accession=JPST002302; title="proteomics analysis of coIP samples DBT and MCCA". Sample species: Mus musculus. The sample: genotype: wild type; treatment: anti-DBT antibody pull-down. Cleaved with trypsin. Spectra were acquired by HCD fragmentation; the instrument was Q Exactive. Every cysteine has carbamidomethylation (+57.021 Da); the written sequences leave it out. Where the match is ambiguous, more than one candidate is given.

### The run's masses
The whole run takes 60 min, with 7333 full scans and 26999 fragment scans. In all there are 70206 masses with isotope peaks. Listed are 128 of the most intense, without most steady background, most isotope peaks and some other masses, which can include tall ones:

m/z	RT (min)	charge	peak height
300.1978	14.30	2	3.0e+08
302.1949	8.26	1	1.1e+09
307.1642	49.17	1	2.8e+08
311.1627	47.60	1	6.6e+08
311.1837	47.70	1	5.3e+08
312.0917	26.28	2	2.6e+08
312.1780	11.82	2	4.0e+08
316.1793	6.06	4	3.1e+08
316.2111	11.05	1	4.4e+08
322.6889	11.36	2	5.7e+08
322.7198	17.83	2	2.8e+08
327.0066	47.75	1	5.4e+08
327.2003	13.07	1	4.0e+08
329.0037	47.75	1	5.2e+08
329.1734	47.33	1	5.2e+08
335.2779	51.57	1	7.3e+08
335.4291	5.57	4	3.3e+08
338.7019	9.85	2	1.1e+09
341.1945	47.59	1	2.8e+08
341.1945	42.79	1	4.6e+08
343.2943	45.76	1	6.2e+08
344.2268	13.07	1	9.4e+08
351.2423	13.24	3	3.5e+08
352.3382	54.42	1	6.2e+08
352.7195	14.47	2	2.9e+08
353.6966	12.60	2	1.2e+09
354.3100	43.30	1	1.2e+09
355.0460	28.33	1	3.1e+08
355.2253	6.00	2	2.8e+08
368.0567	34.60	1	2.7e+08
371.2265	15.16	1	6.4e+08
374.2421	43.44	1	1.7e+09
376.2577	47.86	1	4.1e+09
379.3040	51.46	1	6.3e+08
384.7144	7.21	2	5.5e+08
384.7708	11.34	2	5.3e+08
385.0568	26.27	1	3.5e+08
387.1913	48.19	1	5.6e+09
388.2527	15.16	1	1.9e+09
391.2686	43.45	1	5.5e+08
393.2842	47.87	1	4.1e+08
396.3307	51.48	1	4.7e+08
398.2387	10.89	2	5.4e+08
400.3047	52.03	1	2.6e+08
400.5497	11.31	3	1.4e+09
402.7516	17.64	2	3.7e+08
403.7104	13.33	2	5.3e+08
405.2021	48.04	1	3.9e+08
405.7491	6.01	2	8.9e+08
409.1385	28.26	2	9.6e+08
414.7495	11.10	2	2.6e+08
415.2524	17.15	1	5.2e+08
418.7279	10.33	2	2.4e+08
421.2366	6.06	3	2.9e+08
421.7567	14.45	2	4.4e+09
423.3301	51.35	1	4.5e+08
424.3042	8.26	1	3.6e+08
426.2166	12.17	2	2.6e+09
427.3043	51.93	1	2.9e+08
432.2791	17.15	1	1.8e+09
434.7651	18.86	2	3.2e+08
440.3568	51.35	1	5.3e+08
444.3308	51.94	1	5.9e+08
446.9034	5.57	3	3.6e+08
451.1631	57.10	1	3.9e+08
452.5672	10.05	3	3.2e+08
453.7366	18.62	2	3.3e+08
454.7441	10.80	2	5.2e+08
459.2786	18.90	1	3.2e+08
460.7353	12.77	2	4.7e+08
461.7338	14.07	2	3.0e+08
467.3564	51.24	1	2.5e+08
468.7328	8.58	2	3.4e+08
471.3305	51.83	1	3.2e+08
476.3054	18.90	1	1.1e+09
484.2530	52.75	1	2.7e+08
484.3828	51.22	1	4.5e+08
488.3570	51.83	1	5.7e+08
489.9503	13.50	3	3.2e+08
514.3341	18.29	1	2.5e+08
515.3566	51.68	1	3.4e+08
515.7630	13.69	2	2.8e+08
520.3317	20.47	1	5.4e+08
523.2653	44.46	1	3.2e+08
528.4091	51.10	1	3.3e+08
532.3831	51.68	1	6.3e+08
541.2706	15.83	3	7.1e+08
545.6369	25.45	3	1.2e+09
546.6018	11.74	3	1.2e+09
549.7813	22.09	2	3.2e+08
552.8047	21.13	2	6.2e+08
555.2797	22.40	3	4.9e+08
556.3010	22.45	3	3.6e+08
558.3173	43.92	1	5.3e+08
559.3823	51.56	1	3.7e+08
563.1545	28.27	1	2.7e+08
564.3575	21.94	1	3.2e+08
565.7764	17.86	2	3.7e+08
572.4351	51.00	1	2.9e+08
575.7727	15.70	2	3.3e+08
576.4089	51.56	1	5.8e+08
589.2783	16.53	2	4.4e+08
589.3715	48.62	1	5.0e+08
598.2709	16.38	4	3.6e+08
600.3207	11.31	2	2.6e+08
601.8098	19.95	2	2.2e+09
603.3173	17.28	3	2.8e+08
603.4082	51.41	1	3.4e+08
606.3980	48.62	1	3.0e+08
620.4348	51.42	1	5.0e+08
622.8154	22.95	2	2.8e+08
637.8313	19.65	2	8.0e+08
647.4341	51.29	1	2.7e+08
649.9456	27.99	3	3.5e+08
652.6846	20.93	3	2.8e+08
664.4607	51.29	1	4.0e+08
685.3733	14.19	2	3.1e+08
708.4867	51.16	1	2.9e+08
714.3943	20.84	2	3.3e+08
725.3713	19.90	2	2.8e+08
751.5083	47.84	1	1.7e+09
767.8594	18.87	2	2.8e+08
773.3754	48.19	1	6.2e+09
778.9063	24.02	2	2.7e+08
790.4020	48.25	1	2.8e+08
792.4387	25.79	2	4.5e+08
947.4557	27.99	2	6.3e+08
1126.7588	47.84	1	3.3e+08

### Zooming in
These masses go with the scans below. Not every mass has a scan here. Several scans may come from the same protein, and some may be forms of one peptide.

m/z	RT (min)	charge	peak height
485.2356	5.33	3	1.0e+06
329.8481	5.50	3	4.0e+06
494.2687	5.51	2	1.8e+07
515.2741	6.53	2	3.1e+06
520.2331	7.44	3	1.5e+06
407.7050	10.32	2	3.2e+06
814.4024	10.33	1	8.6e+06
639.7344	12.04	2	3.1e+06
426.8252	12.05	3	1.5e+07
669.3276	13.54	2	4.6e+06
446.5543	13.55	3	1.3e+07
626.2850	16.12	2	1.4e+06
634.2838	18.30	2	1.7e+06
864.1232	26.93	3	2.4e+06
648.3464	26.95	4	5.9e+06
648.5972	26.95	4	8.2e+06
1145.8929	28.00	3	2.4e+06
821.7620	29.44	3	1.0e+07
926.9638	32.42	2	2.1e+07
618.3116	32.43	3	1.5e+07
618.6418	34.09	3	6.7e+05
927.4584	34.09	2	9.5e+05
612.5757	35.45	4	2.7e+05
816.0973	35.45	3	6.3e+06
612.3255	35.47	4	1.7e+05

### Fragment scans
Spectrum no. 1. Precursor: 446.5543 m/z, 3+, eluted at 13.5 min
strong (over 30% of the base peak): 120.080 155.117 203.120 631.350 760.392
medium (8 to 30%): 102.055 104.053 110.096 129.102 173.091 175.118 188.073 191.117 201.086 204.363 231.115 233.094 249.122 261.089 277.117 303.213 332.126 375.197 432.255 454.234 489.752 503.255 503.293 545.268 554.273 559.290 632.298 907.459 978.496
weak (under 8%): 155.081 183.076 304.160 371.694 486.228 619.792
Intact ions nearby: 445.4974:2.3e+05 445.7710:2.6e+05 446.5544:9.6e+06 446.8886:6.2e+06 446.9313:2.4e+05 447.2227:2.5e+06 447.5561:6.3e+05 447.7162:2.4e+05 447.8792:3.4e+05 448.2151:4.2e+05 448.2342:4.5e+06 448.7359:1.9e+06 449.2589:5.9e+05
Peak assignments: y2+ (303.213), y3+ (432.255), y4+ (503.293), y5+ (631.350), y6+ (760.392), y7+ (907.459), y7++ (454.234), y8+ (978.496), y8++ (489.752), y9++ (554.273), y10++ (619.792), b2+ (231.115), y1-H2O+ (129.102), y6-H2O++ (371.694), y9-H2O++ (545.268), a2+ (203.120), internal EA-CO (173.091), internal EA-H2O (183.076), internal EA (201.086), internal ME-CO (233.094), internal FE-CO (249.122), internal ME (261.089), internal FE (277.117), internal MEA (332.126), imm. E (102.055), imm. M (104.053), imm. F (120.080)
Putative peptide: VMEAFEQAERK (almost certain, 99%)
Source protein: 2-oxoisovalerate dehydrogenase subunit alpha, mitochondrial (Bckdha, P50136)

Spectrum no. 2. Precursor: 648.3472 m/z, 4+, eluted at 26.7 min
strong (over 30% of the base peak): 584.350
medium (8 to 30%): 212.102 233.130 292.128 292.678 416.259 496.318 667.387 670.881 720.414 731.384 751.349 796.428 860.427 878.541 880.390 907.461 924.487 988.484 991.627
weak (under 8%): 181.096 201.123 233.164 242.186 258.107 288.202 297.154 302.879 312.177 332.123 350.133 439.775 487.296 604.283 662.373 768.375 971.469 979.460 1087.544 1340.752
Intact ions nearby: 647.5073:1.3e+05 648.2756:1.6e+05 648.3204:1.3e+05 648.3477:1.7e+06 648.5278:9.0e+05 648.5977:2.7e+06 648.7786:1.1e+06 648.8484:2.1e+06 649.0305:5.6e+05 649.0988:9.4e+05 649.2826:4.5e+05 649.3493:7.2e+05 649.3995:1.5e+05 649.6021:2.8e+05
Peak assignments: y2+ (288.202), y3+ (416.259), y4+ (487.296), y5+ (584.350), y5++ (292.678), y6+ (731.384), y7+ (860.427), y8+ (988.484), b2+ (242.186), b8+ (878.541), b8++ (439.775), b9+ (991.627), b9++ (496.318), b12+ (1340.752), b12++ (670.881), b13++ (720.414), y6-CH4SO+ (667.387), y7-CH4SO+ (796.428), y8-CH4SO+ (924.487), y9-CH4SO+ (1087.544), b12-NH3++ (662.373), internal SL (201.123), internal PN (212.102), internal QE (258.107), internal YQ (292.128), internal PAQ (297.154), internal FSD-H2O (332.123), internal FSD (350.133)
Putative peptide: KLKPNPSLLFSDVYQEM[Oxidation]PAQLR (almost certain, 99%)
Source protein: 2-oxoisovalerate dehydrogenase subunit alpha, mitochondrial (Bckdha, P50136)

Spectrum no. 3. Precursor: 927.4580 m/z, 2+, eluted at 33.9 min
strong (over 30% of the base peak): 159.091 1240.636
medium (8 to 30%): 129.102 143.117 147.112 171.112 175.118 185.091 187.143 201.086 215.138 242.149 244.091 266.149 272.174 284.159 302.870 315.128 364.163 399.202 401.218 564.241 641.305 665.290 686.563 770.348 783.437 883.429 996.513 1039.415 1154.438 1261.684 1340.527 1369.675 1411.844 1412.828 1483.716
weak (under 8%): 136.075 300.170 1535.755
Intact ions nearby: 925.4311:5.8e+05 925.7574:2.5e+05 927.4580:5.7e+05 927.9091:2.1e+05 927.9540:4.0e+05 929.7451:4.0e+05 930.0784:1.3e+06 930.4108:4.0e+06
Peak assignments: y1+ (175.118), y5+ (641.305), y6+ (770.348), y7+ (883.429), y8+ (996.513), y10+ (1240.636), y11+ (1369.675), y12+ (1483.716), b2+ (171.112), b3+ (242.149), a2+ (143.117), internal AE (201.086), internal EN (244.091), internal AEN (315.128), imm. Y (136.075)
Putative peptide: AVAENQ[Deamidated]PFLIEAMTYR (highly likely, 95%); else AVAEN[Deamidated]QPFLIEAMTYR (less likely, 5%)
Source protein: 2-oxoisovalerate dehydrogenase subunit alpha, mitochondrial (Bckdha, P50136)

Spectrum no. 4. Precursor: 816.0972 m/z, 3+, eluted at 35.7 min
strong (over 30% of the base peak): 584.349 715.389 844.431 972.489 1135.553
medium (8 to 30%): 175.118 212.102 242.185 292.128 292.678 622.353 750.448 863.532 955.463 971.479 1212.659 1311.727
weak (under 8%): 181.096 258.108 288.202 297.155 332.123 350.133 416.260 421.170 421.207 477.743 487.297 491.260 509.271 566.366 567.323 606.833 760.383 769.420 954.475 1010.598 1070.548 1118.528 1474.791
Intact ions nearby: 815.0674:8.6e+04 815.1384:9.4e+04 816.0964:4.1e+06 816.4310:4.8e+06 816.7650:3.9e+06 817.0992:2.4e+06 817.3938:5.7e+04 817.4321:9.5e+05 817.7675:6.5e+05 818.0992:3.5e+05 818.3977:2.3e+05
Relative to scan 2, the neutral mass is about 144.09 Da lighter. The peaks in common include that scan's y2+, y3+, y4+, y5+ and y5++.
Peak assignments: y1+ (175.118), y2+ (288.202), y3+ (416.260), y4+ (487.297), y5+ (584.349), y5++ (292.678), y6+ (715.389), y7+ (844.431), y8+ (972.489), y9+ (1135.553), b2+ (242.185), b7+ (750.448), b8+ (863.532), b9+ (1010.598), b11+ (1212.659), b11++ (606.833), b12+ (1311.727), b13+ (1474.791), y5-NH3+ (567.323), y8-H2O+ (954.475), y8-NH3+ (955.463), y8-H2O++ (477.743), y9-NH3+ (1118.528), internal PN (212.102), internal QE (258.108), internal YQ (292.128), internal PAQ (297.155), internal FSD-H2O (332.123), internal FSD (350.133), internal YQE (421.170), internal PNPSL (509.271), internal PNPSLL (622.353)
Putative peptide: LKPNPSLLFSDVYQEMPAQLR (almost certain, 99%)
Source protein: 2-oxoisovalerate dehydrogenase subunit alpha, mitochondrial (Bckdha, P50136)

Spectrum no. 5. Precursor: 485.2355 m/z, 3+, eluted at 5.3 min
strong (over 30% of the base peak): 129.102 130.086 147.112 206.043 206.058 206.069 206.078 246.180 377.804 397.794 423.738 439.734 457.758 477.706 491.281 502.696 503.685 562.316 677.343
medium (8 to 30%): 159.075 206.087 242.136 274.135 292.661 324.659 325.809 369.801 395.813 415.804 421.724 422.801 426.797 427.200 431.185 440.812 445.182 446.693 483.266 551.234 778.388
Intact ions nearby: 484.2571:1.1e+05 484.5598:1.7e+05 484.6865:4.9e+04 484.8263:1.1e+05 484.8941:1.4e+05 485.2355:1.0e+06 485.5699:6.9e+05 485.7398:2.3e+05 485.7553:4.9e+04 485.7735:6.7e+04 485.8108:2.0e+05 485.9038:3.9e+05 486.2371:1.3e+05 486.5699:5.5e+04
Peak assignments: y1+ (147.112), y2+ (246.180), y5+ (491.281), y6+ (562.316), y7+ (677.343), y8+ (778.388), b4++ (274.135), b7++ (446.693), y1-H2O+ (129.102), y1-NH3+ (130.086), b4-CH4SO+ (483.266)
Putative peptide: RKM[Oxidation]DETDASSAVK (almost certain, 99%)
Source protein: TAR DNA-binding protein 43 (Tardbp, Q921F2)

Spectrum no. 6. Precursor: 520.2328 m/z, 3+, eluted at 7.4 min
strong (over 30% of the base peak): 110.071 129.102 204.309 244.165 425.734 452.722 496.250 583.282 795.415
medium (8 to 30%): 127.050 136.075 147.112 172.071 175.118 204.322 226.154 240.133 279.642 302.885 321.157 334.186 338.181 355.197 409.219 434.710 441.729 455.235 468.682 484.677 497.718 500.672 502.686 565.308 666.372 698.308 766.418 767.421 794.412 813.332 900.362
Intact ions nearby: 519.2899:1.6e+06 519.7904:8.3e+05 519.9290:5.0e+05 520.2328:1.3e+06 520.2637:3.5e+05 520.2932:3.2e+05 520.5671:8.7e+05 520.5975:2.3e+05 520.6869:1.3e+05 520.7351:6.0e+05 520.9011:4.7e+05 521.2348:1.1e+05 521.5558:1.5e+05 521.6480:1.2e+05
Peak assignments: y1+ (175.118), y2+ (338.181), y3+ (409.219), y4+ (496.250), y5+ (583.282), y6+ (698.308), y7+ (813.332), y8+ (900.362), b3+ (334.186), b5++ (279.642), y2-NH3+ (321.157), imm. H (110.071), imm. Y (136.075)
Putative peptide: [Delta:H(2)C(2)]-IGHHSTSDDSSAYR (highly likely, 85%)
Source protein: 2-oxoisovalerate dehydrogenase subunit alpha, mitochondrial (Bckdha, P50136)

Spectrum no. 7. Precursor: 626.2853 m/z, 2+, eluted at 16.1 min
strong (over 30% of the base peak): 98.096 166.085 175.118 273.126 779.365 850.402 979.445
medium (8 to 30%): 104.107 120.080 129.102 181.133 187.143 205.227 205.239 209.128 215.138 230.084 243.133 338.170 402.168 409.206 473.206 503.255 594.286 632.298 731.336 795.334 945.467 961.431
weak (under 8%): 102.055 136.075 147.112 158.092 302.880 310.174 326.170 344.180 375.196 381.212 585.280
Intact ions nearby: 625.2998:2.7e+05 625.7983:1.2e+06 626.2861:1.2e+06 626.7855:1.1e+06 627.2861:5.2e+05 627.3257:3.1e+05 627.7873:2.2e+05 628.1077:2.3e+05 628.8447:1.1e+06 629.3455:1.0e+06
Peak assignments: y1+ (175.118), y3+ (375.196), y4+ (503.255), y5+ (632.298), y6+ (779.365), y7+ (850.402), y8+ (979.445), b2+ (273.126), b3+ (402.168), b4+ (473.206), y1-NH3+ (158.092), y8-H2O+ (961.431), b2-CH4SO+ (209.128), b3-CH4SO+ (338.170), b4-CH4SO+ (409.206), a1+ (98.096), precursor-CH4SO++ (594.286), imm. E (102.055), imm. F (120.080)
Putative peptide: [Delta:H(2)C(2)]-VM[Oxidation]EAFEQAER (highly likely, 90%)
Source protein: 2-oxoisovalerate dehydrogenase subunit alpha, mitochondrial (Bckdha, P50136)

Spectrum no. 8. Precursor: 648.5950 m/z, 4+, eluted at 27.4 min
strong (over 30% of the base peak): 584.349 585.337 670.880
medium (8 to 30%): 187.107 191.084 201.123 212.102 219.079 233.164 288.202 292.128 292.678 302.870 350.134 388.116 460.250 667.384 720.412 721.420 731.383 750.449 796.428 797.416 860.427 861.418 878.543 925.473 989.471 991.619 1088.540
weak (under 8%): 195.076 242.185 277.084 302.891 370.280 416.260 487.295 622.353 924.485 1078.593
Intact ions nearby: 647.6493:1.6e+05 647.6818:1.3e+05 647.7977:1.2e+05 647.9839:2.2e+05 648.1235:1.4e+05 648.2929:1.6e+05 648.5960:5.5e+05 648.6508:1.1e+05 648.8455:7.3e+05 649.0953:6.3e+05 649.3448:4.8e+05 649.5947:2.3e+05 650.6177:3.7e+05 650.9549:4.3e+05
Peak assignments: y2+ (288.202), y3+ (416.260), y4+ (487.295), y5+ (584.349), y5++ (292.678), y6+ (731.383), y7+ (860.427), b2+ (242.185), b3+ (370.280), b8+ (878.543), b9+ (991.619), b12++ (670.880), b13++ (720.412), y6-CH4SO+ (667.384), y7-CH4SO+ (796.428), y8-CH4SO+ (924.485), internal SL (201.123), internal PN (212.102), internal EM[Oxidation] (277.084), internal YQ (292.128), internal FSD (350.134), internal PNPSLL (622.353)
Putative peptide: KLKPNPSLLFSDVYQEM[Oxidation]PAQLR as its M+1 isotope (about even, 55%); else KLKPNPSLLFSDVYQ[Deamidated]EM[Oxidation]PAQLR (less likely, 35%)
Source protein: 2-oxoisovalerate dehydrogenase subunit alpha, mitochondrial (Bckdha, P50136)

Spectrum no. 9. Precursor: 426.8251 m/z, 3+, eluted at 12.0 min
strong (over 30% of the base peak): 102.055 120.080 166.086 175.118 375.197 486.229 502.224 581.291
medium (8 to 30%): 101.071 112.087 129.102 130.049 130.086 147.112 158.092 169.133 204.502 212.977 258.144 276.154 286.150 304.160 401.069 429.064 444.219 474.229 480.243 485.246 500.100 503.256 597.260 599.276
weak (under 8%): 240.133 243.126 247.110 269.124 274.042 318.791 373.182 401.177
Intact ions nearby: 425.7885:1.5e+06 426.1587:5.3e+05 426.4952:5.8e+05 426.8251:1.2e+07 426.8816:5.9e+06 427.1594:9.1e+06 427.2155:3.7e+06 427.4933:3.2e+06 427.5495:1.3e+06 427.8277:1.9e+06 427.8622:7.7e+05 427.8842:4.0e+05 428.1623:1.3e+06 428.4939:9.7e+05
Compared with scan 7, this peptide measures about 26.90 Da heavier. The peaks in common include scan 7's y1+, y3+ and y4+. Moved by the same mass: that scan's b3+ to 429.064, b4+ to 500.100.
Peak assignments: y1+ (175.118), y2+ (304.160), y3+ (375.197), y4+ (503.256), b2+ (247.110), b3+ (429.064), b4+ (500.100), y1-NH3+ (158.092), y2-H2O+ (286.150), y4-H2O+ (485.246), y4-NH3+ (486.229), y4-H2O++ (243.126), a3+ (401.069), imm. Q (101.071), imm. E (102.055), imm. R-NH3 (112.087), imm. F (120.080)
Putative peptide: VM[Oxidation]EAFEQAER and an iron(III) ion in place of three protons (+52.911 Da), position not fixed by the fragments (highly likely, 90%)
Source protein: 2-oxoisovalerate dehydrogenase subunit alpha, mitochondrial (Bckdha, P50136)

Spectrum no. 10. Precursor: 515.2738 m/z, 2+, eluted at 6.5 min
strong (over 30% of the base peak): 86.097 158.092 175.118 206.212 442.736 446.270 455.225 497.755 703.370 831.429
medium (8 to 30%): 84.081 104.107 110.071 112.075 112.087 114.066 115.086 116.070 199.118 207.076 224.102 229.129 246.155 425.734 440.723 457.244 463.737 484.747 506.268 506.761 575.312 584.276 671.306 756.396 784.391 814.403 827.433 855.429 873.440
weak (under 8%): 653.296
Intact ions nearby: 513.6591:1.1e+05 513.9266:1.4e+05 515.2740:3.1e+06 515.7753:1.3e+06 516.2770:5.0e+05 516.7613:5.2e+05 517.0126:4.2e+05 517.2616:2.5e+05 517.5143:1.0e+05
Peak assignments: y1+ (175.118), y2+ (246.155), y4+ (446.270), y5+ (575.312), y6+ (703.370), y7+ (831.429), b1+ (199.118), b4+ (584.276), b5+ (671.306), b6+ (784.391), b7+ (855.429), y1-NH3+ (158.092), y2-NH3+ (229.129), y7-NH3+ (814.403), b5-H2O+ (653.296), a6+ (756.396), a7+ (827.433), precursor-H2O++ (506.268), precursor-NH3++ (506.761), imm. L/I (86.097), imm. R-NH3 (112.087)
Putative peptide: [Acetyl]-RQQESLAR (highly likely, 90%)
Source protein: 2-oxoisovalerate dehydrogenase subunit alpha, mitochondrial (Bckdha, P50136)

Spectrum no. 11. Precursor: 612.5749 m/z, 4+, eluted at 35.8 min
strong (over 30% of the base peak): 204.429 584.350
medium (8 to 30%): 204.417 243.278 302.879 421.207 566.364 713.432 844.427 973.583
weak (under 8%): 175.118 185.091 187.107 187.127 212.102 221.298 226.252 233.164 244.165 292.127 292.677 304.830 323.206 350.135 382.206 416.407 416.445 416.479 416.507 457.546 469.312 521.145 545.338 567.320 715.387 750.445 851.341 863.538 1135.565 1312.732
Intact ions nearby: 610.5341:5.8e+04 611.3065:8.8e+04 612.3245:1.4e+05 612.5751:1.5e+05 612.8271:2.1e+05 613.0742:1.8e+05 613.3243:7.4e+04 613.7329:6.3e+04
Peak assignments: y1+ (175.118), y5+ (584.350), y5++ (292.677), y6+ (715.387), y7+ (844.427), b7+ (750.445), y5-NH3+ (567.320), internal FSD (350.135)
Putative peptide: LKPNPSLLFSDVYQEMPAQLR as its M+1 isotope (highly likely, 90%)
Source protein: 2-oxoisovalerate dehydrogenase subunit alpha, mitochondrial (Bckdha, P50136)

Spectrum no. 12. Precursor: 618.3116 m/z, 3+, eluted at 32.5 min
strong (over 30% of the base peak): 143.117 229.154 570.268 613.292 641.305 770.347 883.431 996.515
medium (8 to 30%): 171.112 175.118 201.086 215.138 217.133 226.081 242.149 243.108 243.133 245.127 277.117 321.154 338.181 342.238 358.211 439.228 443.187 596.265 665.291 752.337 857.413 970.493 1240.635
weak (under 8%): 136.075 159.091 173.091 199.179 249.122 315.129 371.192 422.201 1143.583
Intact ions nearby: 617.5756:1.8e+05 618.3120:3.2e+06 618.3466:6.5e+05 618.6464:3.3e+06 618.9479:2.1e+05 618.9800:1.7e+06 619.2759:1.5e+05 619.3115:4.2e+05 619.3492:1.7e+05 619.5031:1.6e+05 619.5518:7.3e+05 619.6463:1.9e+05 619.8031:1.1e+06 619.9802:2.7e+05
Compared with scan 3, this peptide measures about 0.99 Da lighter. The peaks in common include that scan's b2+, b3+, y1+, y5+, y6+, y7+, y8+ and y10+.
Peak assignments: y1+ (175.118), y2+ (338.181), y3+ (439.228), y4+ (570.268), y5+ (641.305), y5++ (321.154), y6+ (770.347), y7+ (883.431), y8+ (996.515), y9+ (1143.583), y10+ (1240.635), b2+ (171.112), b3+ (242.149), b4+ (371.192), b6+ (613.292), b8+ (857.413), b9+ (970.493), y3-NH3+ (422.201), y6-H2O+ (752.337), b6-NH3+ (596.265), a2+ (143.117), internal AE-CO (173.091), internal AE (201.086), internal IE-CO (215.138), internal PF-CO (217.133), internal NQ (243.108), internal IE (243.133), internal PF (245.127), internal AEN (315.129), internal PFL (358.211), internal AENQ (443.187), imm. Y (136.075)
Putative peptide: AVAENQPFLIEAMTYR (almost certain, 99%)
Source protein: 2-oxoisovalerate dehydrogenase subunit alpha, mitochondrial (Bckdha, P50136)

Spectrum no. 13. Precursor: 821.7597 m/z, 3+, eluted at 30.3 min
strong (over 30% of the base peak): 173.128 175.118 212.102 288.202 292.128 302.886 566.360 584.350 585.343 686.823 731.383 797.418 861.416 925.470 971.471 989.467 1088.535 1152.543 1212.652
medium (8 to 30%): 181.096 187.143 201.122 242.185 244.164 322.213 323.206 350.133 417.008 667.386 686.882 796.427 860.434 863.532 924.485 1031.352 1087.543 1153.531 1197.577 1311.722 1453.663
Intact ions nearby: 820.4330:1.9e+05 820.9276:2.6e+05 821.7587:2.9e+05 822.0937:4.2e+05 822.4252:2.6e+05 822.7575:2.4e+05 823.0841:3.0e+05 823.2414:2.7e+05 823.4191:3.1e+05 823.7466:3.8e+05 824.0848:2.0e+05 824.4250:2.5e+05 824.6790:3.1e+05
Against scan 4, this peptide measures about 16.99 Da heavier. Recurring here: that scan's b2+, b8+, b11+, b12+, y1+, y2+ and y5+. Shifted by that mass: that scan's y8+ to 989.467, y9+ to 1152.543.
Peak assignments: y1+ (175.118), y2+ (288.202), y5+ (584.350), y6+ (731.383), y7+ (860.434), y8+ (989.467), y9+ (1152.543), y12+ (1453.663), b2+ (242.185), b8+ (863.532), b11+ (1212.652), b12+ (1311.722), b19++ (1088.535), y6-CH4SO+ (667.386), y7-CH4SO+ (796.427), y8-CH4SO+ (925.470), y8-H2O+ (971.471), b3-NH3+ (322.213), internal SL-CO (173.128), internal SL (201.122), internal PN (212.102), internal FSD (350.133)
Putative peptide: LKPNPSLLFSDVYQ[Deamidated]EM[Oxidation]PAQLR (highly likely, 90%)
Source protein: 2-oxoisovalerate dehydrogenase subunit alpha, mitochondrial (Bckdha, P50136)

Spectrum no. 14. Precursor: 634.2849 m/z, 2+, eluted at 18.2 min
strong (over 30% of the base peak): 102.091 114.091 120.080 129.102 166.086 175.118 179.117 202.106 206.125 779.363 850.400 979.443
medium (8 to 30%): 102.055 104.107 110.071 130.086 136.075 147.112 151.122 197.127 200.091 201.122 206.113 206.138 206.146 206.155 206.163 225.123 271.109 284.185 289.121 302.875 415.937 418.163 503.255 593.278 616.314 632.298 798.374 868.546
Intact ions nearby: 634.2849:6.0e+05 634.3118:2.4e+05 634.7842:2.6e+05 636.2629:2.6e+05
Compared with scan 9, this peptide measures about 10.90 Da lighter. Recurring here: that scan's y1+ and y4+. Moved by the same mass: scan 9's b3+ to 418.163.
Peak assignments: y1+ (175.118), y4+ (503.255), y5+ (632.298), y6+ (779.363), y7+ (850.400), y8+ (979.443), b2+ (289.121), b3+ (418.163), b2-CH4SO+ (225.123), b2-H2O+ (271.109), a1+ (114.091), imm. E (102.055), imm. F (120.080)
Putative peptide: [Acetyl]-VM[Oxidation]EAFEQAER (highly likely, 90%)
Source protein: 2-oxoisovalerate dehydrogenase subunit alpha, mitochondrial (Bckdha, P50136)

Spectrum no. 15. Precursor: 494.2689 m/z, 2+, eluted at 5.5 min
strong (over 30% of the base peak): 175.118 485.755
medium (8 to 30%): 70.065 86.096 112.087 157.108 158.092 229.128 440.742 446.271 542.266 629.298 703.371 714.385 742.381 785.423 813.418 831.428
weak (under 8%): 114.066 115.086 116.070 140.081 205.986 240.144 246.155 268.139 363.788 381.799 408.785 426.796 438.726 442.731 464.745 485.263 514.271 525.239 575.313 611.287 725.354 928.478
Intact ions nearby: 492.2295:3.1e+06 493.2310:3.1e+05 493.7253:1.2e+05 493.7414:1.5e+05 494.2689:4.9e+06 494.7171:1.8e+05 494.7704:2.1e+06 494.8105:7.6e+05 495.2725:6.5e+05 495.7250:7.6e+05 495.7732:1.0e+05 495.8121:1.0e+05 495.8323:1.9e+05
Compared with scan 10, the neutral mass is about 42.01 Da lighter. Shared peaks include scan 10's y1+, y2+, y4+, y5+, y6+ and y7+. Moved by the same mass: scan 10's b4+ to 542.266, b5+ to 629.298, b6+ to 742.381, b7+ to 813.418.
Peak assignments: y1+ (175.118), y2+ (246.155), y4+ (446.271), y5+ (575.313), y6+ (703.371), y7+ (831.428), b4+ (542.266), b5+ (629.298), b6+ (742.381), b7+ (813.418), y1-H2O+ (157.108), y1-NH3+ (158.092), y2-NH3+ (229.128), b2-NH3+ (268.139), b4-NH3+ (525.239), b5-H2O+ (611.287), b6-NH3+ (725.354), a4+ (514.271), a6+ (714.385), a7+ (785.423), precursor-H2O++ (485.263), precursor-NH3++ (485.755), imm. L/I (86.096), imm. R-NH3 (112.087)
Putative peptide: RQQESLAR (almost certain, 99%)
Source protein: 2-oxoisovalerate dehydrogenase subunit alpha, mitochondrial (Bckdha, P50136)

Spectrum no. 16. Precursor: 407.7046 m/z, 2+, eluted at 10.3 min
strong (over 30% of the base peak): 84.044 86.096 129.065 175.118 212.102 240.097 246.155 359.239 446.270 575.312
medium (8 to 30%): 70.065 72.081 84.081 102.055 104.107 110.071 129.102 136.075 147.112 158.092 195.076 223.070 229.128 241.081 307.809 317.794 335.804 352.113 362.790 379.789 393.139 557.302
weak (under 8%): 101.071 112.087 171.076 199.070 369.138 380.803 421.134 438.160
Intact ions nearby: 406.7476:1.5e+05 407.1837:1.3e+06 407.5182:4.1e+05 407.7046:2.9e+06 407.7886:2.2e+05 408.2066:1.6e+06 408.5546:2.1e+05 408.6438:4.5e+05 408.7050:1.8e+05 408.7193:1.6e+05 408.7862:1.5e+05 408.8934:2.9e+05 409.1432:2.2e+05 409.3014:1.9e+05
Relative to scan 15, the neutral mass is about 173.13 Da lighter. The peaks in common include that scan's y1+, y2+, y4+ and y5+. Moved by the same mass: that scan's b4+ to 369.138 (b3+ here).
Peak assignments: y1+ (175.118), y2+ (246.155), y3+ (359.239), y4+ (446.270), y5+ (575.312), b2+ (240.097), b3+ (369.138), y1-NH3+ (158.092), y2-NH3+ (229.128), y5-H2O+ (557.302), b2-NH3+ (223.070), b3-NH3+ (352.113), b4-H2O+ (438.160), a1+ (84.044), a2+ (212.102), imm. L/I (86.096), imm. Q (101.071), imm. E (102.055), imm. R-NH3 (112.087)
Putative peptide: [Gln->pyro-Glu]-QQESLAR (almost certain, 99%)
Source protein: 2-oxoisovalerate dehydrogenase subunit alpha, mitochondrial (Bckdha, P50136)

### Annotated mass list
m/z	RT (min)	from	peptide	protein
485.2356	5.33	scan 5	RKM[Oxidation]DETDASSAVK	Tardbp
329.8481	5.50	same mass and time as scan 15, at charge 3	RQQESLAR	Bckdha
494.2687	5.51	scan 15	RQQESLAR	Bckdha
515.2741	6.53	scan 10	[Acetyl]-RQQESLAR	Bckdha
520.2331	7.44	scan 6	[Delta:H(2)C(2)]-IGHHSTSDDSSAYR	Bckdha
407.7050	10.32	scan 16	[Gln->pyro-Glu]-QQESLAR	Bckdha
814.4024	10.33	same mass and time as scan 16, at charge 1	[Gln->pyro-Glu]-QQESLAR	Bckdha
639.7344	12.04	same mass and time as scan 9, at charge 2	VM[Oxidation]EAFEQAER + an iron(III) ion in place of three protons (+52.911 Da) (site open)	Bckdha
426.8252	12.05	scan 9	VM[Oxidation]EAFEQAER + an iron(III) ion in place of three protons (+52.911 Da) (site open)	Bckdha
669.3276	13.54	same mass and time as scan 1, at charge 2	VMEAFEQAERK	Bckdha
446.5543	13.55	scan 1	VMEAFEQAERK	Bckdha
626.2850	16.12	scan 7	[Delta:H(2)C(2)]-VM[Oxidation]EAFEQAER	Bckdha
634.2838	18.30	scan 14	[Acetyl]-VM[Oxidation]EAFEQAER	Bckdha
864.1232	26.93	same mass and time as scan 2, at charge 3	KLKPNPSLLFSDVYQEM[Oxidation]PAQLR	Bckdha
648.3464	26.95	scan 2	KLKPNPSLLFSDVYQEM[Oxidation]PAQLR	Bckdha
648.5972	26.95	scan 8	KLKPNPSLLFSDVYQEM[Oxidation]PAQLR as its M+1 isotope (uncertain)	Bckdha
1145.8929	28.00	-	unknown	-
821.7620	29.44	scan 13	LKPNPSLLFSDVYQ[Deamidated]EM[Oxidation]PAQLR	Bckdha
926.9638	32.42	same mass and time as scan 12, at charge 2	AVAENQPFLIEAMTYR	Bckdha
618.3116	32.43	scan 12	AVAENQPFLIEAMTYR	Bckdha
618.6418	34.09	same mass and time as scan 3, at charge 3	AVAENQ[Deamidated]PFLIEAMTYR (site uncertain)	Bckdha
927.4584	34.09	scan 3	AVAENQ[Deamidated]PFLIEAMTYR (site uncertain)	Bckdha
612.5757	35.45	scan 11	LKPNPSLLFSDVYQEMPAQLR as its M+1 isotope	Bckdha
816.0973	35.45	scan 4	LKPNPSLLFSDVYQEMPAQLR	Bckdha
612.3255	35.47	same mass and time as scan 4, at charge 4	LKPNPSLLFSDVYQEMPAQLR	Bckdha

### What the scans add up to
- Scans 1, 2, 3, 4, 6, 7, 8, 9, 10, 11, 12, 13, 14, 15 and 16: 8 peptides of 2-oxoisovalerate dehydrogenase subunit alpha, mitochondrial (Bckdha, P50136). These scans cover residues 314-343 and 387-426 of its 442 residues.